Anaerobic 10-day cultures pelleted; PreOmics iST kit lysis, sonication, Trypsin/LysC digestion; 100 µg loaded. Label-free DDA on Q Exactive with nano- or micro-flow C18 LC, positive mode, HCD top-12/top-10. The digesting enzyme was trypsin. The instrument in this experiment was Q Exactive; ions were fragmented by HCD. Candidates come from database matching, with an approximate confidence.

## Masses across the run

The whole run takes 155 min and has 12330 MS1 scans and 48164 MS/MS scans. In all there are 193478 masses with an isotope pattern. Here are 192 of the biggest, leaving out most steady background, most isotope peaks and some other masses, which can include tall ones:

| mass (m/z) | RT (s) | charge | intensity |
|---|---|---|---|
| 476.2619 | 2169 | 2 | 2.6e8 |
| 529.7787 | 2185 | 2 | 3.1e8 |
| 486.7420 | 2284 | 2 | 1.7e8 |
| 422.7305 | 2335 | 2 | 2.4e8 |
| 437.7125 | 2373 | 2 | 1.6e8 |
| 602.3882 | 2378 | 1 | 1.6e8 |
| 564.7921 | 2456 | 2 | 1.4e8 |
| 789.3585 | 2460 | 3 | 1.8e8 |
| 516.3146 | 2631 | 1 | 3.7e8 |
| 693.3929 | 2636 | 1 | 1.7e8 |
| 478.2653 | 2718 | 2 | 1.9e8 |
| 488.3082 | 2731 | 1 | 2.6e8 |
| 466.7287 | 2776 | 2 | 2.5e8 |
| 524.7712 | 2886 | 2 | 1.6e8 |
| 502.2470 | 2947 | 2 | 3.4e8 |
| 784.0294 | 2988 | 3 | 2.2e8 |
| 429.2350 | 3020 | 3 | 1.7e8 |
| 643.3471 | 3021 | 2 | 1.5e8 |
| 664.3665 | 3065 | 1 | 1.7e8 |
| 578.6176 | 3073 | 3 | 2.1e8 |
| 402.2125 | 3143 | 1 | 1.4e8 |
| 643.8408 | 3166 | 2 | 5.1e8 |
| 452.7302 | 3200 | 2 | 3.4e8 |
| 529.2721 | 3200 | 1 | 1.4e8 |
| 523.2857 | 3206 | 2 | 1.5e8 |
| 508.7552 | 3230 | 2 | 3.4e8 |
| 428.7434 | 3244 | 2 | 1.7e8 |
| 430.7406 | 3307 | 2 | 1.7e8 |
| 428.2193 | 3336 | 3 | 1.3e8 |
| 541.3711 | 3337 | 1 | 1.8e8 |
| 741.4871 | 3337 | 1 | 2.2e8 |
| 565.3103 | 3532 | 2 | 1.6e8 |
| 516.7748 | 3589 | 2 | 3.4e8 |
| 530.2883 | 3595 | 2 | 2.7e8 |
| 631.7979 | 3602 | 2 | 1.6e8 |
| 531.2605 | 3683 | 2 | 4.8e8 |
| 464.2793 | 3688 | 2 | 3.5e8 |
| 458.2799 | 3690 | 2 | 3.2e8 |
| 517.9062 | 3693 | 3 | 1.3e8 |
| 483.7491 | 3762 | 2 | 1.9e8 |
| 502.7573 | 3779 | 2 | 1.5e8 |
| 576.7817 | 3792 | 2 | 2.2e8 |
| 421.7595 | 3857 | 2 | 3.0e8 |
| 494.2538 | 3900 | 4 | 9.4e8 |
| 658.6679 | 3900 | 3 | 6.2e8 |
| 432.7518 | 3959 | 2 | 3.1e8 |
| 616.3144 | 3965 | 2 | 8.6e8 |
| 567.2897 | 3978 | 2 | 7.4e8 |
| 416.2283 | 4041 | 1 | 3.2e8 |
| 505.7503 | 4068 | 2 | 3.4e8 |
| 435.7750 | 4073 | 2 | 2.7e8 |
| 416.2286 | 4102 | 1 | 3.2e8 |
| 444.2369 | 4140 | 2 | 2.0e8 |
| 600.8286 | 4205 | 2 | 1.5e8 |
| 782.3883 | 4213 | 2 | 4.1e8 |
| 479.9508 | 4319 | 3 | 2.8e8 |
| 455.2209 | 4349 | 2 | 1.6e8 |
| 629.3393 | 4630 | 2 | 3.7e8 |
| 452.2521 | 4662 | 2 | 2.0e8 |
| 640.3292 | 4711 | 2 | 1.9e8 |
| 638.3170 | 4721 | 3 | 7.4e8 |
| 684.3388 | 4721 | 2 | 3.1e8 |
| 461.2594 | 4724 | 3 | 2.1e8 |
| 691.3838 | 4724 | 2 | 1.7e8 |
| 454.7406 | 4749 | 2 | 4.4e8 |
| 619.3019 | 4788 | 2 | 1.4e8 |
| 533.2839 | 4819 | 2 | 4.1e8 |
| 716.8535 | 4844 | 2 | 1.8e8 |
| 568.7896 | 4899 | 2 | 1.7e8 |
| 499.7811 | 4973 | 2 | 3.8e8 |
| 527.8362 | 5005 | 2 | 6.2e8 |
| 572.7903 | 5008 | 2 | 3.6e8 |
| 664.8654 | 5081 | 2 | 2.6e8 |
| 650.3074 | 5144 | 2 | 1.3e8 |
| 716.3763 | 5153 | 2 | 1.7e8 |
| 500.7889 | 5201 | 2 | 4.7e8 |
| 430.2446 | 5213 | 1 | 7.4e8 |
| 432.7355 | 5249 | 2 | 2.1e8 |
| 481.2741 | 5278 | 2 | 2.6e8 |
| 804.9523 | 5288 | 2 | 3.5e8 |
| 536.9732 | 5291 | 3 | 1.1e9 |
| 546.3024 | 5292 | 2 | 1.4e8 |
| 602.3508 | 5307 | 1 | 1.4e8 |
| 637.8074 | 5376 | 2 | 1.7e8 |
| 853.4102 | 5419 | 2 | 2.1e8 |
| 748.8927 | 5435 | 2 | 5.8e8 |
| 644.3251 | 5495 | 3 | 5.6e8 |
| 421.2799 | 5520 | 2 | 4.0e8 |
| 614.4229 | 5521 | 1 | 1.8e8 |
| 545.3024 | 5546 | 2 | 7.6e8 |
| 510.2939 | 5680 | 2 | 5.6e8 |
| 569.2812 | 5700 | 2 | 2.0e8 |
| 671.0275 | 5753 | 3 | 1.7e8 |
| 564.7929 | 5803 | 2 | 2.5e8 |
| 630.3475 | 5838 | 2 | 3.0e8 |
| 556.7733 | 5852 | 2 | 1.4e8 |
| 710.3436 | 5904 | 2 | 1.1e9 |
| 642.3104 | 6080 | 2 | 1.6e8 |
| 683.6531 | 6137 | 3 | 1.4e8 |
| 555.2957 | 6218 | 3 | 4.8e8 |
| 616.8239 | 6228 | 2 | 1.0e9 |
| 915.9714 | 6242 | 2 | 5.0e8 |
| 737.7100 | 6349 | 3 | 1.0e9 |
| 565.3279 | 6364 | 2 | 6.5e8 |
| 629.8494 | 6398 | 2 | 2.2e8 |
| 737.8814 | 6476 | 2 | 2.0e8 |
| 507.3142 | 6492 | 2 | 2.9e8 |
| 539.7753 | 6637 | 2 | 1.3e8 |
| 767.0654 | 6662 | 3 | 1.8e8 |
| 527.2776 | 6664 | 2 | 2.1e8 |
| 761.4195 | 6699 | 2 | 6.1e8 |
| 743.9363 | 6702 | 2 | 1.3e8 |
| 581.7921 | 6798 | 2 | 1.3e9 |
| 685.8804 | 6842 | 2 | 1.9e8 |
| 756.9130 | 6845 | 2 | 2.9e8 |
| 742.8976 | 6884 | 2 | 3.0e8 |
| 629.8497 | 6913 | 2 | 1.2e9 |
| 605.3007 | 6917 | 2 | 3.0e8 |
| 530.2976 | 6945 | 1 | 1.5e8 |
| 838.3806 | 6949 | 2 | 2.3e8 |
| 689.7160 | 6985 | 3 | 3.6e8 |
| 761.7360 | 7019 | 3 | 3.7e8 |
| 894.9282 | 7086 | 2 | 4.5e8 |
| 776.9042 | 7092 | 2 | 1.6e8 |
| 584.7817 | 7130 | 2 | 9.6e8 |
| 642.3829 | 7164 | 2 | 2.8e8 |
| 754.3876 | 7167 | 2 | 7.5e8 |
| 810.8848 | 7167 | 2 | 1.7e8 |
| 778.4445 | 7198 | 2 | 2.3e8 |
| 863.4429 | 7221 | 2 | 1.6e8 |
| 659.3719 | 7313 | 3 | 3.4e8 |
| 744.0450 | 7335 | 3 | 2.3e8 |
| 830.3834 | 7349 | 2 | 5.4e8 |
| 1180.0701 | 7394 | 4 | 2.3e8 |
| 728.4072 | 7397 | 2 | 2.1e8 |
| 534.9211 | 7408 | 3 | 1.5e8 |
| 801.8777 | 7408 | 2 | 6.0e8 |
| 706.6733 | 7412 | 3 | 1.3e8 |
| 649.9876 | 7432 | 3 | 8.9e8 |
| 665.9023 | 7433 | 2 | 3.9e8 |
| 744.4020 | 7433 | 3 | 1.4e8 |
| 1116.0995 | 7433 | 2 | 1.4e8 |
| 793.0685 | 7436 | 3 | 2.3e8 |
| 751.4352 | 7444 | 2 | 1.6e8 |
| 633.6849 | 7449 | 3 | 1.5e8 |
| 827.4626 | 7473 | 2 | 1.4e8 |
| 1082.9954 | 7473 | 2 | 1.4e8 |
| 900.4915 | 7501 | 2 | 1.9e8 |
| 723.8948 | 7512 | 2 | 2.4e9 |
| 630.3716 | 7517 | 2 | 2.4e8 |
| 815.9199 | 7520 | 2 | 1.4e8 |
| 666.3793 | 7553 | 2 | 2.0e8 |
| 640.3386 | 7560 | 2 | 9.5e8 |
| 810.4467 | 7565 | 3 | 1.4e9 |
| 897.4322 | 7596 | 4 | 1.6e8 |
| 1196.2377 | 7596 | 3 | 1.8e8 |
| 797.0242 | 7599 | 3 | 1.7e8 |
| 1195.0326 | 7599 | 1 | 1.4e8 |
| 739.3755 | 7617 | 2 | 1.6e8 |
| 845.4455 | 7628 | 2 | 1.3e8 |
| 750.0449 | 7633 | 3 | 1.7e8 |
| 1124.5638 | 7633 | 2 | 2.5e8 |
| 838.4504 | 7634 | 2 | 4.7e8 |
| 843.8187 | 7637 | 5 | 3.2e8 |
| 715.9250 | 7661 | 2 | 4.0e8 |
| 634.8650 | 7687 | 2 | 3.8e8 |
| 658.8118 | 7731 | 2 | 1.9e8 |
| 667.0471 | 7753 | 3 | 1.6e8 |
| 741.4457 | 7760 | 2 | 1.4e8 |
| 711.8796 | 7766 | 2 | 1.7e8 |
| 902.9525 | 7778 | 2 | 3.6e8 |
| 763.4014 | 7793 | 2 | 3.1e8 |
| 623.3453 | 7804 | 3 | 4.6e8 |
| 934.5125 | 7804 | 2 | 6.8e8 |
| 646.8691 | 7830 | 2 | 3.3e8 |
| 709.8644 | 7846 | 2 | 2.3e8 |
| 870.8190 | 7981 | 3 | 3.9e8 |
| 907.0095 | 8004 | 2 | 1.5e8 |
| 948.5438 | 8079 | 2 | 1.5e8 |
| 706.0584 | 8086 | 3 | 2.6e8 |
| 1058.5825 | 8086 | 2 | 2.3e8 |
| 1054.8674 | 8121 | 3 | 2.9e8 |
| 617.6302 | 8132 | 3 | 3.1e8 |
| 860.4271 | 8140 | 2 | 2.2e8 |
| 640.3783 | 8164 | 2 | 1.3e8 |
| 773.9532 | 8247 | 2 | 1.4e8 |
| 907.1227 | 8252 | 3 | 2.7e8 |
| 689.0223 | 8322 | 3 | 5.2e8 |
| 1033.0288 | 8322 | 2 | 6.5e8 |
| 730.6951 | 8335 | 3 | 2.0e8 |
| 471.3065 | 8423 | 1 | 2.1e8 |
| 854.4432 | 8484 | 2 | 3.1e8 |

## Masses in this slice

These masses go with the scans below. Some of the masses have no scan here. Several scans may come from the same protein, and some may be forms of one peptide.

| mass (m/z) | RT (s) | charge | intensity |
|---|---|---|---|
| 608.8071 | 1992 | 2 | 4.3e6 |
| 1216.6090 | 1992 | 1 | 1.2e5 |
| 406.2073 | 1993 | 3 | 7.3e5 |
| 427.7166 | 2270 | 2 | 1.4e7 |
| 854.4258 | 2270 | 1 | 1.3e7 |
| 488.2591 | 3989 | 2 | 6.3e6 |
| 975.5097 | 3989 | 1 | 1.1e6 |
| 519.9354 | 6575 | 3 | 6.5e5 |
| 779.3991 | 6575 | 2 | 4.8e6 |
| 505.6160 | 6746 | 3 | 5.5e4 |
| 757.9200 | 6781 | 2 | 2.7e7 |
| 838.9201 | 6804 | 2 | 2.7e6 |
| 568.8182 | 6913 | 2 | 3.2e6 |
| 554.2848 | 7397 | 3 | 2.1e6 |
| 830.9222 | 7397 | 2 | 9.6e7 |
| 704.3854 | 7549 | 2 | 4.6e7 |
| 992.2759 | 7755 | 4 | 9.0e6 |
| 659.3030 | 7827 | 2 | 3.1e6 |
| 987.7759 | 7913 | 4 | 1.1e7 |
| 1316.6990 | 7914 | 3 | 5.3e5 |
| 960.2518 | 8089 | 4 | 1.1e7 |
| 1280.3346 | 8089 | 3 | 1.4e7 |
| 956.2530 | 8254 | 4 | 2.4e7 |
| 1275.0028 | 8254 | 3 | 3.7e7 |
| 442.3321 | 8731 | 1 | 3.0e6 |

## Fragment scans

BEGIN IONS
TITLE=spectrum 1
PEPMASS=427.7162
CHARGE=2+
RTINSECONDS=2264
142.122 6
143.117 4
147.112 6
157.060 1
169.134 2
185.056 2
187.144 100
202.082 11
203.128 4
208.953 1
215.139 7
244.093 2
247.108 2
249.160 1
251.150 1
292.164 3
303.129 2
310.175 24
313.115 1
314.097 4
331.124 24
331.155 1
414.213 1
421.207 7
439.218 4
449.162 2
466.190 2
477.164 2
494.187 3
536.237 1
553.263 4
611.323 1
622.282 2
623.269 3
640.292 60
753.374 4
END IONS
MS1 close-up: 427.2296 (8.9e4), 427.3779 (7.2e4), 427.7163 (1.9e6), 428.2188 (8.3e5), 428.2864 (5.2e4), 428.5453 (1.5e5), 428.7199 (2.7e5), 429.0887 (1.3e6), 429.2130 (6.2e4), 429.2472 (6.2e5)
Candidate sequences:
1. TLSNEYK: very strong, 99%
Peak identities: 147.112 y1, 187.144 a2, 202.082 int(SN), 215.139 b2, 244.093 int(NE), 292.164 y2-H2O, 310.175 y2, 313.115 int(SNE-H2O), 331.124 int(SNE), 421.207 y3-H2O, 439.218 y3, 494.187 int(SNEY), 536.237 y4-NH3, 553.263 y4, 622.282 y5-H2O, 623.269 y5-NH3, 640.292 y5, 753.374 y6

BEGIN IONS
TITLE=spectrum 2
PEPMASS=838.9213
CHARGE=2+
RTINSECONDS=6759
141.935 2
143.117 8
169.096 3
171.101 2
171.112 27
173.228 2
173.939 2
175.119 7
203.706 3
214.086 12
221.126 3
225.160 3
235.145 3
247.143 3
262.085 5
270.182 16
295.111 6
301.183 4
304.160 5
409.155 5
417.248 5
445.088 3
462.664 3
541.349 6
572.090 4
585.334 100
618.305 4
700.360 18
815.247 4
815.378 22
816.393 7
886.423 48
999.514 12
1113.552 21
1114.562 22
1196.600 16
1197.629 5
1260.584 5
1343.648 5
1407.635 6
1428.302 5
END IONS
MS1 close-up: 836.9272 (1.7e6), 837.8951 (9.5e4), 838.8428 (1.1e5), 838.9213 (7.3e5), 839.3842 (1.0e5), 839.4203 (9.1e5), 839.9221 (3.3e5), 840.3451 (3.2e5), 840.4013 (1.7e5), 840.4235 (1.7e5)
Candidate sequences:
1. AVVFM(+15.99)NLADDPAIER: very strong, 99%
Peak identities: 143.117 a2, 169.096 int(PA), 171.112 b2, 175.119 y1, 247.143 int(VF), 262.085 int(M(+15.99)N), 270.182 b3, 295.111 int(FM(+15.99)), 304.160 y2, 409.155 int(FM(+15.99)N), 417.248 b4, 585.334 y5, 700.360 y6, 815.378 y7, 886.423 y8, 999.514 y9, 1113.552 y10, 1114.562 y10 iso1, 1260.584 b12, 1343.648 y12-CH4SO

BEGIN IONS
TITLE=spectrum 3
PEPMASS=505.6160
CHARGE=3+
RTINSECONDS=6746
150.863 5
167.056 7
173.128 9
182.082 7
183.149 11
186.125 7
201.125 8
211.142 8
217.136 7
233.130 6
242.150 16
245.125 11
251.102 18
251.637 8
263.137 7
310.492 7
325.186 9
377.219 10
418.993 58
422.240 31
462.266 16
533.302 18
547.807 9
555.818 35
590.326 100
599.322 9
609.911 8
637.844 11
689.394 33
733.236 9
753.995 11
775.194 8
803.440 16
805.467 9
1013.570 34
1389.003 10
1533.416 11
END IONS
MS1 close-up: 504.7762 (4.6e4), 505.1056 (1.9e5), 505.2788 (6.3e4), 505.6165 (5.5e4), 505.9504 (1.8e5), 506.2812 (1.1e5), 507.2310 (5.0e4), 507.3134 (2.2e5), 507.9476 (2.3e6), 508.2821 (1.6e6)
Candidate sequences:
1. AGIYPPINVGASLSR: very strong, 99%
Peak identities: 173.128 int(SL-CO), 201.125 int(SL), 242.150 b3, 245.125 y2-NH3, 325.186 int(PIN), 422.240 int(PPIN), 462.266 y4, 533.302 y5, 555.818 y11²⁺, 590.326 y6, 599.322 b6, 689.394 y7, 803.440 y8, 1013.570 y10

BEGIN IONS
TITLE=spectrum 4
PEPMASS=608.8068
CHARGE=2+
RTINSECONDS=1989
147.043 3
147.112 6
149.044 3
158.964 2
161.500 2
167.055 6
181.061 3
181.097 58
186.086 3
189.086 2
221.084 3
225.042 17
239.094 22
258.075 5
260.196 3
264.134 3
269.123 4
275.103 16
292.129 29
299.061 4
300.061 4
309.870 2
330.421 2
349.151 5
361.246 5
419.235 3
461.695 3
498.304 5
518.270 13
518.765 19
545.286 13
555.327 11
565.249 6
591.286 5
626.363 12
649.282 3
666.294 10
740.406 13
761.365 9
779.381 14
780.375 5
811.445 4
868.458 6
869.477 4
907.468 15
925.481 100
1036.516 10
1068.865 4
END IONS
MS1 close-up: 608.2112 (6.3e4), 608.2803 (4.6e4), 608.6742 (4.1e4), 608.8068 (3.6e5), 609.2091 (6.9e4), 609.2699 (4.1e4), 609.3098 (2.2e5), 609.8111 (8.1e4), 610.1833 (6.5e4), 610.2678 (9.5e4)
Candidate sequences:
1. YQGGANAGHTIK: very strong, 99%
Peak identities: 147.112 y1, 186.086 int(QG), 260.196 y2, 264.134 a2, 275.103 b2-NH3, 292.129 b2, 349.151 b3, 361.246 y3, 498.304 y4, 518.270 y11-H2O²⁺, 518.765 y11-NH3²⁺, 555.327 y5, 626.363 y6, 740.406 y7, 811.445 y8, 868.458 y9, 907.468 y10-H2O, 925.481 y10, 1036.516 y11-NH3

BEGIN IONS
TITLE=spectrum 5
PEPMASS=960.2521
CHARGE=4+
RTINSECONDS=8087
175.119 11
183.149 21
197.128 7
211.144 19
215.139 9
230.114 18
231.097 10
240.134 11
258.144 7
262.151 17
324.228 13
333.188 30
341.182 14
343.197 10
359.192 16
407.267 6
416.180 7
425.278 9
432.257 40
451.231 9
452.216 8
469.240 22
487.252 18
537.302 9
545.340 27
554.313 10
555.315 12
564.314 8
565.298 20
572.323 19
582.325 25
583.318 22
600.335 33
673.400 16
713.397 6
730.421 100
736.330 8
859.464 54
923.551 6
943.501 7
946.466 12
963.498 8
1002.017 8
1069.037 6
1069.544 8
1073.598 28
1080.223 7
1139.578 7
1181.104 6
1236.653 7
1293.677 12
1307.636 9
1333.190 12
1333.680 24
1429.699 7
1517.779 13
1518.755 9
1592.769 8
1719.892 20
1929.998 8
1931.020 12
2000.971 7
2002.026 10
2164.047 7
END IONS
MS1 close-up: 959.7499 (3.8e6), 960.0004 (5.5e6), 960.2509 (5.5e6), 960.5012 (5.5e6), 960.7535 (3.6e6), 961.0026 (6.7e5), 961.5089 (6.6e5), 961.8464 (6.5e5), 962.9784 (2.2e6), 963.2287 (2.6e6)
Candidate sequences:
1. GSITQIPILTM(+15.99)PGDDITHPIPDLTGYITEGQIVASR via the M+2 peak: very strong, 98%
Peak identities: 175.119 y1, 183.149 int(IP-CO), 197.128 int(IT-H2O), 211.144 int(IP), 215.139 int(IT), 230.114 int(TQ), 231.097 int(TE), 240.134 b3-H2O, 258.144 b3, 262.151 y2, 324.228 int(IPI), 333.188 y3, 341.182 b4-H2O, 343.197 int(ITQ), 359.192 b4, 416.180 int(TEGQ), 425.278 int(PILT), 432.257 y4, 469.240 b5-H2O, 487.252 b5, 537.302 y10²⁺, 545.340 y5, 582.325 b6-H2O, 600.335 b6, 673.400 y6, 713.397 y7-NH3, 730.421 y7, 859.464 y8, 923.551 b9, 1073.598 y10, 1236.653 y11, 1293.677 y12, 1333.190 y25²⁺, 1719.892 y16

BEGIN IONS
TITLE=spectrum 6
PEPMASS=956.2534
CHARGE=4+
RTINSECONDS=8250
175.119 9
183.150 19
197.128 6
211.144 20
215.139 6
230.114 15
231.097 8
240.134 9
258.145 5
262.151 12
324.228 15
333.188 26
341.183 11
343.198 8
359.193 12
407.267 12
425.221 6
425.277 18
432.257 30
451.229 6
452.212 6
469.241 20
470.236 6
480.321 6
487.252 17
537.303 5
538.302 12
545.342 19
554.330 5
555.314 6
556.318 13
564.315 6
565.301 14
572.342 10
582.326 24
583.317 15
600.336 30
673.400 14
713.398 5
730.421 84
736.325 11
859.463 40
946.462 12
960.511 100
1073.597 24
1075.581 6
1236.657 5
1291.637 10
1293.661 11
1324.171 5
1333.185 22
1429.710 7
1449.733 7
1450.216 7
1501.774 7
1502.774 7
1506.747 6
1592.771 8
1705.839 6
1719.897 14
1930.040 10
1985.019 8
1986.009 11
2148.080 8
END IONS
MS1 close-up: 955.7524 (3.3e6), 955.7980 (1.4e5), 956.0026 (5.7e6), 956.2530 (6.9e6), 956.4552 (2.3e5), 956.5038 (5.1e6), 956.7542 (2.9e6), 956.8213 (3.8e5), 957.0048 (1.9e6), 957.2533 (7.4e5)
Candidate sequences:
1. GSITQIPILTMPGDDITHPIPDLTGYITEGQIVASR via the M+2 peak: very strong, 99%
Peak identities: 175.119 y1, 183.150 int(IP-CO), 197.128 int(IT-H2O), 211.144 int(IP), 215.139 int(IT), 230.114 int(TQ), 231.097 int(TE), 240.134 b3-H2O, 258.145 b3, 262.151 y2, 324.228 int(IPI), 333.188 y3, 341.183 b4-H2O, 343.198 int(ITQ), 359.193 b4, 425.277 int(PILT), 432.257 y4, 469.241 b5-H2O, 487.252 b5, 537.303 y10²⁺, 545.342 y5, 556.318 int(PILTM), 572.342 a6, 582.326 b6-H2O, 600.336 b6, 673.400 y6, 713.398 y7-NH3, 730.421 y7, 859.463 y8, 960.511 y9, 1073.597 y10, 1236.657 y11, 1324.171 y25-H2O²⁺, 1333.185 y25²⁺, 1719.897 y16, 1930.040 y18

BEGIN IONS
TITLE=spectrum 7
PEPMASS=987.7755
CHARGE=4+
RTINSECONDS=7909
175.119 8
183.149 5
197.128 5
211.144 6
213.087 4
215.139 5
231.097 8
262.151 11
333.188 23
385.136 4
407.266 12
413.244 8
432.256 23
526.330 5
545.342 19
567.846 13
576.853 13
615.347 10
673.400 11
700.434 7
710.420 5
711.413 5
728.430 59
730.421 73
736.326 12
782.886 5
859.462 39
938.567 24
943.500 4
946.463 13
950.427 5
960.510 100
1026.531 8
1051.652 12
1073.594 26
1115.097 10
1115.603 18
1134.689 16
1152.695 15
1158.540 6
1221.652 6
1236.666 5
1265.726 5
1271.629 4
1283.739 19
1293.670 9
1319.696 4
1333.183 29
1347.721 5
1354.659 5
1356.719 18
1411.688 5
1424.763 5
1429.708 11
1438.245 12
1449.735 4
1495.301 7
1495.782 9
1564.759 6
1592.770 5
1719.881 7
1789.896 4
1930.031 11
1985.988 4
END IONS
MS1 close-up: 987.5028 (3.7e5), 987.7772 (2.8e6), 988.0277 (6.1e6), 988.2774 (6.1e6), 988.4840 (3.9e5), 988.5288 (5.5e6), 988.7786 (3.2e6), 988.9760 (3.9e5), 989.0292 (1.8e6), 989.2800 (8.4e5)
Candidate sequences:
1. KGSITQIPILTMPGDDITHPIPDLTGYITEGQIVASR: very strong, 99%
Peak identities: 175.119 y1, 183.149 int(IP-CO), 197.128 int(IT-H2O), 211.144 int(IP), 213.087 int(PD), 215.139 int(IT), 231.097 int(TE), 262.151 y2, 333.188 y3, 385.136 int(PGDD), 413.244 b8²⁺, 432.256 y4, 526.330 b10²⁺, 545.342 y5, 567.846 b11-H2O²⁺, 576.853 b11²⁺, 615.347 b6, 673.400 y6, 700.434 a7, 710.420 b7-H2O, 728.430 b7, 730.421 y7, 859.462 y8, 938.567 b9, 960.510 y9, 1051.652 b10, 1073.594 y10, 1115.097 b21²⁺, 1115.603 b21²⁺ iso1, 1134.689 b11-H2O, 1152.695 b11, 1236.666 y11, 1265.726 b12-H2O, 1283.739 b12, 1293.670 y12, 1319.696 b25-NH3²⁺, 1333.183 y25²⁺, 1347.721 b26-H2O²⁺, 1356.719 b26²⁺, 1438.245 b27²⁺, 1719.881 y16, 1930.031 y18

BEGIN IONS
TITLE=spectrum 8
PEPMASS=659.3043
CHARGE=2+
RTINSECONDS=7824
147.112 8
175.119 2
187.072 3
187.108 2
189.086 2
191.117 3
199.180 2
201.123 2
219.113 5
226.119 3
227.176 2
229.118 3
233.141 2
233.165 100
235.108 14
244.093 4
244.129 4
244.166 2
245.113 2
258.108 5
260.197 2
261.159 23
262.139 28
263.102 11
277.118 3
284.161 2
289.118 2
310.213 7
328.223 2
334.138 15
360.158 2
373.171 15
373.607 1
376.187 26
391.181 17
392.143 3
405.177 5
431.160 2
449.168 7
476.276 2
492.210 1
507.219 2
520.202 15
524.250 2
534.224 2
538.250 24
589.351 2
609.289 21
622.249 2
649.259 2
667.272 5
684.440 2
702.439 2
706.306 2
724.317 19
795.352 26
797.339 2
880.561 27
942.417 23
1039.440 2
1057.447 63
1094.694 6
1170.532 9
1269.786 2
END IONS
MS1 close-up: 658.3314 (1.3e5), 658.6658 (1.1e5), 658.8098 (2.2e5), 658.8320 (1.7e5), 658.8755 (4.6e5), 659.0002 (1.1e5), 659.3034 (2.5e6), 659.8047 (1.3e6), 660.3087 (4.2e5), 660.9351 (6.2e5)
Candidate sequences:
1. FLDFADAFEDK: very strong, 99%
Peak identities: 147.112 y1, 187.072 int(AD), 191.117 int(FA-CO), 201.123 int(LD-CO), 219.113 int(FA), 229.118 int(LD), 233.165 a2, 235.108 int(DF-CO), 244.129 y2-H2O, 245.113 y2-NH3, 258.108 int(ADA), 261.159 b2, 262.139 y2, 263.102 int(DF), 277.118 int(FE), 334.138 int(DFA), 373.171 y3-H2O, 376.187 b3, 391.181 y3, 392.143 int(FED), 405.177 int(FADA), 449.168 int(DFAD), 538.250 y4, 609.289 y5, 706.306 y6-H2O, 724.317 y6, 795.352 y7, 942.417 y8, 1039.440 y9-H2O, 1057.447 y9, 1170.532 y10

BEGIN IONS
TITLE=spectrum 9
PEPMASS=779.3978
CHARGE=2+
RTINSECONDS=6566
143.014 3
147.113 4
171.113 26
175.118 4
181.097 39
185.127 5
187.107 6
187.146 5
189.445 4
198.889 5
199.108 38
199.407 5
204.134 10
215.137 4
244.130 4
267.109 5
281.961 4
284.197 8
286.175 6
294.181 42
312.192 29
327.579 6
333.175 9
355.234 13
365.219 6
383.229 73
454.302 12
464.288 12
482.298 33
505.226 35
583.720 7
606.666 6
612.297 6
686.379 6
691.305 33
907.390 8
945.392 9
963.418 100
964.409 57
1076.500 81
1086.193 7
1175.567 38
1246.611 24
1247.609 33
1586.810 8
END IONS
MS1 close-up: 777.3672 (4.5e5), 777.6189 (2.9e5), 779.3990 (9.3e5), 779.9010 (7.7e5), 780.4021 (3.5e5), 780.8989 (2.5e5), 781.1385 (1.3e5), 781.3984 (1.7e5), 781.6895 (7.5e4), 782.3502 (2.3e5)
Candidate sequences:
1. PTLAVIGSQWGDEGK: very strong, 99%
Peak identities: 147.113 y1, 171.113 a2, 181.097 b2-H2O, 185.127 int(LA), 187.107 y2-NH3, 187.146 int(TL-CO), 199.108 b2, 204.134 y2, 215.137 int(TL), 284.197 a3, 286.175 int(TLA), 294.181 b3-H2O, 312.192 b3, 333.175 y3, 355.234 a4, 365.219 b4-H2O, 383.229 b4, 454.302 a5, 464.288 b5-H2O, 482.298 b5, 505.226 y5, 691.305 y6, 963.418 y9, 1076.500 y10, 1175.567 y11, 1246.611 y12, 1247.609 y12 iso1

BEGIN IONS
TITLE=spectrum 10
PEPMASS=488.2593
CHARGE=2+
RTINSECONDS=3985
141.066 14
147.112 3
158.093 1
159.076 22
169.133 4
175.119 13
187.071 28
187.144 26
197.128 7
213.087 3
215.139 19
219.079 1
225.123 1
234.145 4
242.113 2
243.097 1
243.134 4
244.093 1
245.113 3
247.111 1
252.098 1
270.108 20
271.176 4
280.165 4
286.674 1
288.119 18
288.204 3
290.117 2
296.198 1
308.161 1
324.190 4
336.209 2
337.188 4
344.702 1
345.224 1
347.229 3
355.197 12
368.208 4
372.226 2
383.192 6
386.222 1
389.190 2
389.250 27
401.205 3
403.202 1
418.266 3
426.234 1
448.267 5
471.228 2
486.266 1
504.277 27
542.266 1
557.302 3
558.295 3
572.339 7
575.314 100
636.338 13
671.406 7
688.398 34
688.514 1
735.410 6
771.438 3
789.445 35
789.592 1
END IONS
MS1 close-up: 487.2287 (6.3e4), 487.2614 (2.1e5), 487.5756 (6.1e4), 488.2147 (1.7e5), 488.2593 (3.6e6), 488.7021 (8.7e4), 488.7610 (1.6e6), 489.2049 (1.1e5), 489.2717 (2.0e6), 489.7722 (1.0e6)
Candidate sequences:
1. GETLADTIR: strong, 95%
Peak identities: 158.093 y1-NH3, 159.076 a2, 175.119 y1, 187.071 b2, 187.144 int(TL-CO), 197.128 int(TL-H2O), 215.139 int(TL), 270.108 b3-H2O, 271.176 y2-NH3, 288.119 b3, 288.204 y2, 344.702 y6²⁺, 372.226 y3-NH3, 383.192 b4-H2O, 386.222 y7-H2O²⁺, 389.250 y3, 401.205 b4, 486.266 y4-H2O, 504.277 y4, 557.302 y5-H2O, 575.314 y5, 688.398 y6, 771.438 y7-H2O, 789.445 y7

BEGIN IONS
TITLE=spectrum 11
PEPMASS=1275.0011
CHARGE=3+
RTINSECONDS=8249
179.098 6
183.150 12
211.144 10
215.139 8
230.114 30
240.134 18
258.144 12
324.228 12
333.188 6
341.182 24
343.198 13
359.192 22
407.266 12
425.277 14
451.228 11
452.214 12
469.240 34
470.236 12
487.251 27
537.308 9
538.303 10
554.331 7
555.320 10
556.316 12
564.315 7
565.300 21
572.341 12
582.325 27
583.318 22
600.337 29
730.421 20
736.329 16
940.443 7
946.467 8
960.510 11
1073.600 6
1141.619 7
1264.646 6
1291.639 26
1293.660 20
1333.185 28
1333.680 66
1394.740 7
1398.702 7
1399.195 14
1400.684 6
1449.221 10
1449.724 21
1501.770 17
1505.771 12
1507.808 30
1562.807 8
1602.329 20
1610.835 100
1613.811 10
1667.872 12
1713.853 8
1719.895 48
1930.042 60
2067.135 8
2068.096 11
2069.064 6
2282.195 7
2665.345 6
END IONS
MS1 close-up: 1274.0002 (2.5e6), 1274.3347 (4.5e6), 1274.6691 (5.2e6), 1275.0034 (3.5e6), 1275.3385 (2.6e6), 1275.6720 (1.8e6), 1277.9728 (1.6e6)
Candidate sequences:
1. GSITQIPILTMPGDDITHPIPDLTGYITEGQIVASR via the M+3 peak: strong, 90%
Peak identities: 183.150 int(IP-CO), 211.144 int(IP), 215.139 int(IT), 230.114 int(TQ), 240.134 b3-H2O, 258.144 b3, 324.228 int(IPI), 333.188 y3, 341.182 b4-H2O, 343.198 int(ITQ), 359.192 b4, 425.277 int(PILT), 469.240 b5-H2O, 487.251 b5, 537.308 y10²⁺, 556.316 int(PILTM), 572.341 a6, 582.325 b6-H2O, 583.318 b6-NH3, 600.337 b6, 730.421 y7, 960.510 y9, 1073.600 y10, 1293.660 y12, 1333.185 y25²⁺, 1333.680 y25²⁺ iso1, 1394.740 y13, 1398.702 y26²⁺, 1399.195 y26²⁺ iso1, 1449.221 y27²⁺, 1449.724 y27²⁺ iso1, 1505.771 y28²⁺, 1507.808 y14, 1602.329 y30-NH3²⁺, 1610.835 y30²⁺, 1719.895 y16, 1930.042 y18, 2665.345 y25

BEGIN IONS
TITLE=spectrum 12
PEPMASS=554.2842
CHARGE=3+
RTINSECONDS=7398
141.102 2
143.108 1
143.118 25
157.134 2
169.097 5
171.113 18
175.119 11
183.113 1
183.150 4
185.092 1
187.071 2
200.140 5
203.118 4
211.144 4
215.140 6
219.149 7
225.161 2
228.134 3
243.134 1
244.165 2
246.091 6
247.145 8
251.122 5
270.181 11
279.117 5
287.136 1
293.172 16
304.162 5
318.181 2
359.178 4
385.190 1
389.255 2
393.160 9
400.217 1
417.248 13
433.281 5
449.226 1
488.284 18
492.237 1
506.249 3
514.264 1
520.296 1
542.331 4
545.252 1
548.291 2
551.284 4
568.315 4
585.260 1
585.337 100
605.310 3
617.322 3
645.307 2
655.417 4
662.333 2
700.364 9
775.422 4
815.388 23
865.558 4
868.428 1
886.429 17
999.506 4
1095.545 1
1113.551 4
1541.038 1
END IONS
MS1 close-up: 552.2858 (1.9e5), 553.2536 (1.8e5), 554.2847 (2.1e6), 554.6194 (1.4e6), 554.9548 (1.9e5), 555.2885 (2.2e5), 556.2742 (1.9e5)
Relative to scan 2, this peptide measures about 16.00 Da lighter. Recurring here: scan 2's y1, y2, y5, y6, y7, y8, y9 and y10.
Candidate sequences:
1. AVVFMNLADDPAIER: very strong, 99%
Peak identities: 141.102 int(PA-CO), 143.118 a2, 169.097 int(PA), 171.113 b2, 175.119 y1, 187.071 int(AD), 200.140 int(NL-CO), 215.140 int(IE-CO), 219.149 int(VF-CO), 228.134 int(NL), 243.134 int(IE), 246.091 int(MN), 247.145 int(VF), 251.122 int(FM-CO), 270.181 b3, 279.117 int(FM), 287.136 y2-NH3, 293.172 y5²⁺, 304.162 y2, 359.178 int(MNL), 389.255 a4, 393.160 int(FMN), 400.217 y3-NH3, 417.248 b4, 488.284 y4, 520.296 a5, 548.291 b5, 568.315 y5-NH3, 585.337 y5, 645.307 b6-NH3, 662.333 b6, 700.364 y6, 775.422 b7, 815.388 y7, 886.429 y8, 999.506 y9, 1095.545 y10-H2O, 1113.551 y10

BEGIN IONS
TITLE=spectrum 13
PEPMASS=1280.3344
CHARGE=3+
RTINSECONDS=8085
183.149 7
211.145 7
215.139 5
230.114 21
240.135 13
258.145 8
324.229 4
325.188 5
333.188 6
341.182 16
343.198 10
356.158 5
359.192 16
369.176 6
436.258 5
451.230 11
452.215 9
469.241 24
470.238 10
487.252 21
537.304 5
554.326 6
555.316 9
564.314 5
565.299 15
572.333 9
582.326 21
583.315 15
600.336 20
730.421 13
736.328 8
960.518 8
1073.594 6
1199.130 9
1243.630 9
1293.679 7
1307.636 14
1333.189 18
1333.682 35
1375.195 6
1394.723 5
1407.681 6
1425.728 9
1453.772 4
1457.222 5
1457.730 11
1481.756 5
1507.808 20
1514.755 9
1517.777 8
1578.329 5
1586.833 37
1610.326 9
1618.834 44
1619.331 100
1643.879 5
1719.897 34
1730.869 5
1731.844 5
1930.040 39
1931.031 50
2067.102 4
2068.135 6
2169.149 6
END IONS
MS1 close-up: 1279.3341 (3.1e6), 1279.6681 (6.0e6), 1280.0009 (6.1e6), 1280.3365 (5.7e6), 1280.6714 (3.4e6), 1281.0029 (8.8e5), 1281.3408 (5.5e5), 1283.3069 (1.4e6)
Candidate sequences:
1. GSITQIPILTM(+15.99)PGDDITHPIPDLTGYITEGQIVASR via the M+3 peak: strong, 90%
Peak identities: 183.149 int(IP-CO), 211.145 int(IP), 215.139 int(IT), 230.114 int(TQ), 240.135 b3-H2O, 258.145 b3, 324.229 int(IPI), 325.188 int(ITQ-H2O), 333.188 y3, 341.182 b4-H2O, 343.198 int(ITQ), 359.192 b4, 469.241 b5-H2O, 487.252 b5, 537.304 y10²⁺, 582.326 b6-H2O, 583.315 b6-NH3, 600.336 b6, 730.421 y7, 960.518 y9, 1073.594 y10, 1293.679 y12, 1333.189 y25²⁺, 1333.682 y25²⁺ iso1, 1394.723 y13, 1457.222 y27²⁺, 1457.730 y27²⁺ iso1, 1507.808 y14, 1586.833 y30-CH4SO²⁺, 1610.326 y30-NH3²⁺, 1618.834 y30²⁺, 1619.331 y30²⁺ iso1, 1719.897 y16, 1730.869 y32-NH3²⁺, 1930.040 y18, 1931.031 y18 iso1, 2067.102 y19

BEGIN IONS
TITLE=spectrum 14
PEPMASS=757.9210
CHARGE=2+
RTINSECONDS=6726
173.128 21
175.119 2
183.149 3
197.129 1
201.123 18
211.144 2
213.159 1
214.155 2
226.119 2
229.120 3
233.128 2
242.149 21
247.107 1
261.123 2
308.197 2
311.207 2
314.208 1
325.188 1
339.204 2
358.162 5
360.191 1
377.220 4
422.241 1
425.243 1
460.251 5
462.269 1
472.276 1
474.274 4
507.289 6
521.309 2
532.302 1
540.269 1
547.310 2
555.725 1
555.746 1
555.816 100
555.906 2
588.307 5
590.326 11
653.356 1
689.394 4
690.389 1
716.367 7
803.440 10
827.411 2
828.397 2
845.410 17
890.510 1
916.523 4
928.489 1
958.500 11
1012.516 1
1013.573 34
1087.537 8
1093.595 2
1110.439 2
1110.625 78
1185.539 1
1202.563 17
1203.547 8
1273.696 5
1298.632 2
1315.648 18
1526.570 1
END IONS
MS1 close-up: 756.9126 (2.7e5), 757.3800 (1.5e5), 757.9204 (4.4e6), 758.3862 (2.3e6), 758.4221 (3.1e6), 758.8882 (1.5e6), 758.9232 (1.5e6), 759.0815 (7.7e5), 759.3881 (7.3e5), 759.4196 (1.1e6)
The same neutral mass as scan 3, in a different charge state and at about the same time. Recurring here: that scan's b3, y4, y6, y7, y8, y10 and y11²⁺.
Candidate sequences:
1. AGIYPPINVGASLSR: very strong, 99%
Peak identities: 173.128 int(SL-CO), 175.119 y1, 183.149 int(PI-CO), 201.123 int(SL), 211.144 int(PI), 214.155 a3, 233.128 int(YP-CO), 242.149 b3, 261.123 int(YP), 308.197 int(PPI), 325.188 int(PIN), 422.241 int(PPIN), 462.269 y4, 507.289 y10²⁺, 521.309 int(PPINV), 547.310 y11-NH3²⁺, 555.816 y11²⁺, 590.326 y6, 689.394 y7, 803.440 y8, 916.523 y9, 1013.573 y10, 1093.595 y11-NH3, 1110.625 y11, 1273.696 y12

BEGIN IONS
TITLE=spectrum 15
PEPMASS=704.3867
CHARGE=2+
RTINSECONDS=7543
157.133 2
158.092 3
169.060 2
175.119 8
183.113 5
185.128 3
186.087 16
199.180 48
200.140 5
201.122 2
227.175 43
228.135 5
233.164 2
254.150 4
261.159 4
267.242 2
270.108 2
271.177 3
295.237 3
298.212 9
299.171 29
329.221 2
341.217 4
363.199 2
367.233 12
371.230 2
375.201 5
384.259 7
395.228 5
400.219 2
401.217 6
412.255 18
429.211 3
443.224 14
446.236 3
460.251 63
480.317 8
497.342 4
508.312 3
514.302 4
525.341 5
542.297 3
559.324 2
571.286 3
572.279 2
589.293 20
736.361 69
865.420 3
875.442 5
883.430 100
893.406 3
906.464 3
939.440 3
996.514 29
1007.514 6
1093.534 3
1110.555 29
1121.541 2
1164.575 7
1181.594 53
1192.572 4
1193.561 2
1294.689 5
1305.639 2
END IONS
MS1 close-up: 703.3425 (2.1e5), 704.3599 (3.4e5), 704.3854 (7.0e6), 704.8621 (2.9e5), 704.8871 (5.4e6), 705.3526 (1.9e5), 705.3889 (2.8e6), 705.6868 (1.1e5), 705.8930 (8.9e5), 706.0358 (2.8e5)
Candidate sequences:
1. ILANLFFEPSTR: very strong, 99%
Peak identities: 157.133 int(LA-CO), 158.092 y1-NH3, 175.119 y1, 185.128 int(LA), 186.087 int(AN), 199.180 a2, 200.140 int(NL-CO), 227.175 b2, 228.135 int(NL), 233.164 int(LF-CO), 261.159 int(LF), 298.212 b3, 299.171 int(LAN), 363.199 y3, 375.201 int(NLF), 384.259 a4, 395.228 b4-NH3, 412.255 b4, 443.224 y4-NH3, 446.236 int(ANLF), 460.251 y4, 497.342 a5, 508.312 b5-NH3, 525.341 b5, 571.286 y5-H2O, 589.293 y5, 736.361 y6, 865.420 y7-H2O, 883.430 y7, 996.514 y8, 1093.534 y9-NH3, 1110.555 y9, 1164.575 y10-NH3, 1181.594 y10, 1294.689 y11

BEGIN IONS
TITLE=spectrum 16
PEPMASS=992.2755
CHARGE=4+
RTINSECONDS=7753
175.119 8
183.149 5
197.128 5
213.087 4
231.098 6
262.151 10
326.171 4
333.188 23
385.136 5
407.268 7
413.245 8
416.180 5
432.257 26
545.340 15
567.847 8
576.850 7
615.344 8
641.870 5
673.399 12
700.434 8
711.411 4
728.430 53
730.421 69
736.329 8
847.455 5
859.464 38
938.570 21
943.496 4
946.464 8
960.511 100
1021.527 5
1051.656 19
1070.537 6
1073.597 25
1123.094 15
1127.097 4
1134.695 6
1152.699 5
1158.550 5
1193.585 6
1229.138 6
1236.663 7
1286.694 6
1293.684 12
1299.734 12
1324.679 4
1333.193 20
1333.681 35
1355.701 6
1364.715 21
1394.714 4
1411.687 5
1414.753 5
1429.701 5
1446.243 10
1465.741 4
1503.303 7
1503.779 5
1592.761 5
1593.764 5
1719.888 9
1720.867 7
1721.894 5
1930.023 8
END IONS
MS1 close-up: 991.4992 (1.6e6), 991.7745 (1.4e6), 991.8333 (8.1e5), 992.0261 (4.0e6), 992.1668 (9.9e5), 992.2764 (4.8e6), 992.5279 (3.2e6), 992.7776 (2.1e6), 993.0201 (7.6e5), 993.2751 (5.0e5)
Candidate sequences:
1. KGSITQIPILTM(+15.99)PGDDITHPIPDLTGYITEGQIVASR via the M+2 peak: very strong, 99%
Peak identities: 175.119 y1, 213.087 int(PD), 231.098 int(TE), 262.151 y2, 326.171 int(IPD), 333.188 y3, 385.136 int(PGDD), 413.245 b8²⁺, 416.180 int(TEGQ), 432.257 y4, 545.340 y5, 567.847 b11-H2O²⁺, 576.850 b11²⁺, 615.344 b6, 673.399 y6, 700.434 a7, 728.430 b7, 730.421 y7, 859.464 y8, 938.570 b9, 960.511 y9, 1051.656 b10, 1073.597 y10, 1123.094 b21²⁺, 1134.695 b11-H2O, 1152.699 b11, 1229.138 b23²⁺, 1236.663 y11, 1293.684 y12, 1299.734 b12, 1355.701 b26-H2O²⁺, 1364.715 b26²⁺, 1394.714 y13, 1446.243 b27²⁺, 1719.888 y16, 1930.023 y18

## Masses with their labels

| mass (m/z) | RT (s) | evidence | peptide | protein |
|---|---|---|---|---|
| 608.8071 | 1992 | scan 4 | YQGGANAGHTIK | purA |
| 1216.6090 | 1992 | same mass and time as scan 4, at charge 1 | YQGGANAGHTIK | purA |
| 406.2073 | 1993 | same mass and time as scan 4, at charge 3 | YQGGANAGHTIK | purA |
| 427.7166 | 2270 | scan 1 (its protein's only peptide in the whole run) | TLSNEYK | rpo11 (rests on one peptide) |
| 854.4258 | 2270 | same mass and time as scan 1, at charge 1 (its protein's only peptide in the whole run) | TLSNEYK | rpo11 (rests on one peptide) |
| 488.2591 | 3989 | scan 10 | GETLADTIR | pyrB |
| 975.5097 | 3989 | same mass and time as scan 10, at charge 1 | GETLADTIR | pyrB |
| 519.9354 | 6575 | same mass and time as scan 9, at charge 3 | PTLAVIGSQWGDEGK | purA |
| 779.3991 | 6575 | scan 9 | PTLAVIGSQWGDEGK | purA |
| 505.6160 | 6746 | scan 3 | AGIYPPINVGASLSR | atpB |
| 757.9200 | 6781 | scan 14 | AGIYPPINVGASLSR | atpB |
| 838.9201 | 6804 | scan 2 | AVVFM(+15.99)NLADDPAIER | atpB |
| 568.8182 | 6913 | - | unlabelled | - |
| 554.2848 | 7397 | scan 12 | AVVFMNLADDPAIER | atpB |
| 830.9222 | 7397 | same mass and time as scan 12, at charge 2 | AVVFMNLADDPAIER | atpB |
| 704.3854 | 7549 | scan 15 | ILANLFFEPSTR | pyrB |
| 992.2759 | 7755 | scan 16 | KGSITQIPILTM(+15.99)PGDDITHPIPDLTGYITEGQIVASR via the M+2 peak | atpB |
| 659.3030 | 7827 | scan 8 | FLDFADAFEDK | atpB |
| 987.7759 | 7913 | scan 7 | KGSITQIPILTMPGDDITHPIPDLTGYITEGQIVASR | atpB |
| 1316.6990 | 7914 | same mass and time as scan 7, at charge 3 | KGSITQIPILTMPGDDITHPIPDLTGYITEGQIVASR | atpB |
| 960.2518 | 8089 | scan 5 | GSITQIPILTM(+15.99)PGDDITHPIPDLTGYITEGQIVASR via the M+2 peak | atpB |
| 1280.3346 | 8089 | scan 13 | GSITQIPILTM(+15.99)PGDDITHPIPDLTGYITEGQIVASR via the M+3 peak | atpB |
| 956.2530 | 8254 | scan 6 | GSITQIPILTMPGDDITHPIPDLTGYITEGQIVASR via the M+2 peak | atpB |
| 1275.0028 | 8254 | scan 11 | GSITQIPILTMPGDDITHPIPDLTGYITEGQIVASR via the M+3 peak | atpB |
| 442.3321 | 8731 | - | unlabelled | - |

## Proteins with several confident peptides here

- Scans 2, 3, 5, 6, 7, 8, 11, 12, 13, 14 and 16: 5 peptides of A-type ATP synthase subunit B (atpB, R9T4G3, Methanomassiliicoccus intestinalis). These scans cover residues 209-223, 297-333, 338-352 and 403-413 of its 463 residues.
- Scans 4 and 9: 2 peptides of Adenylosuccinate synthetase (purA, R9T7D2, Methanomassiliicoccus intestinalis). These scans cover residues 2-16 and 33-44 of its 433 residues.
- Scans 10 and 15: 2 peptides of Aspartate carbamoyltransferase (pyrB, R9T967, Methanomassiliicoccus intestinalis). These scans cover residues 49-60 and 90-98 of its 312 residues.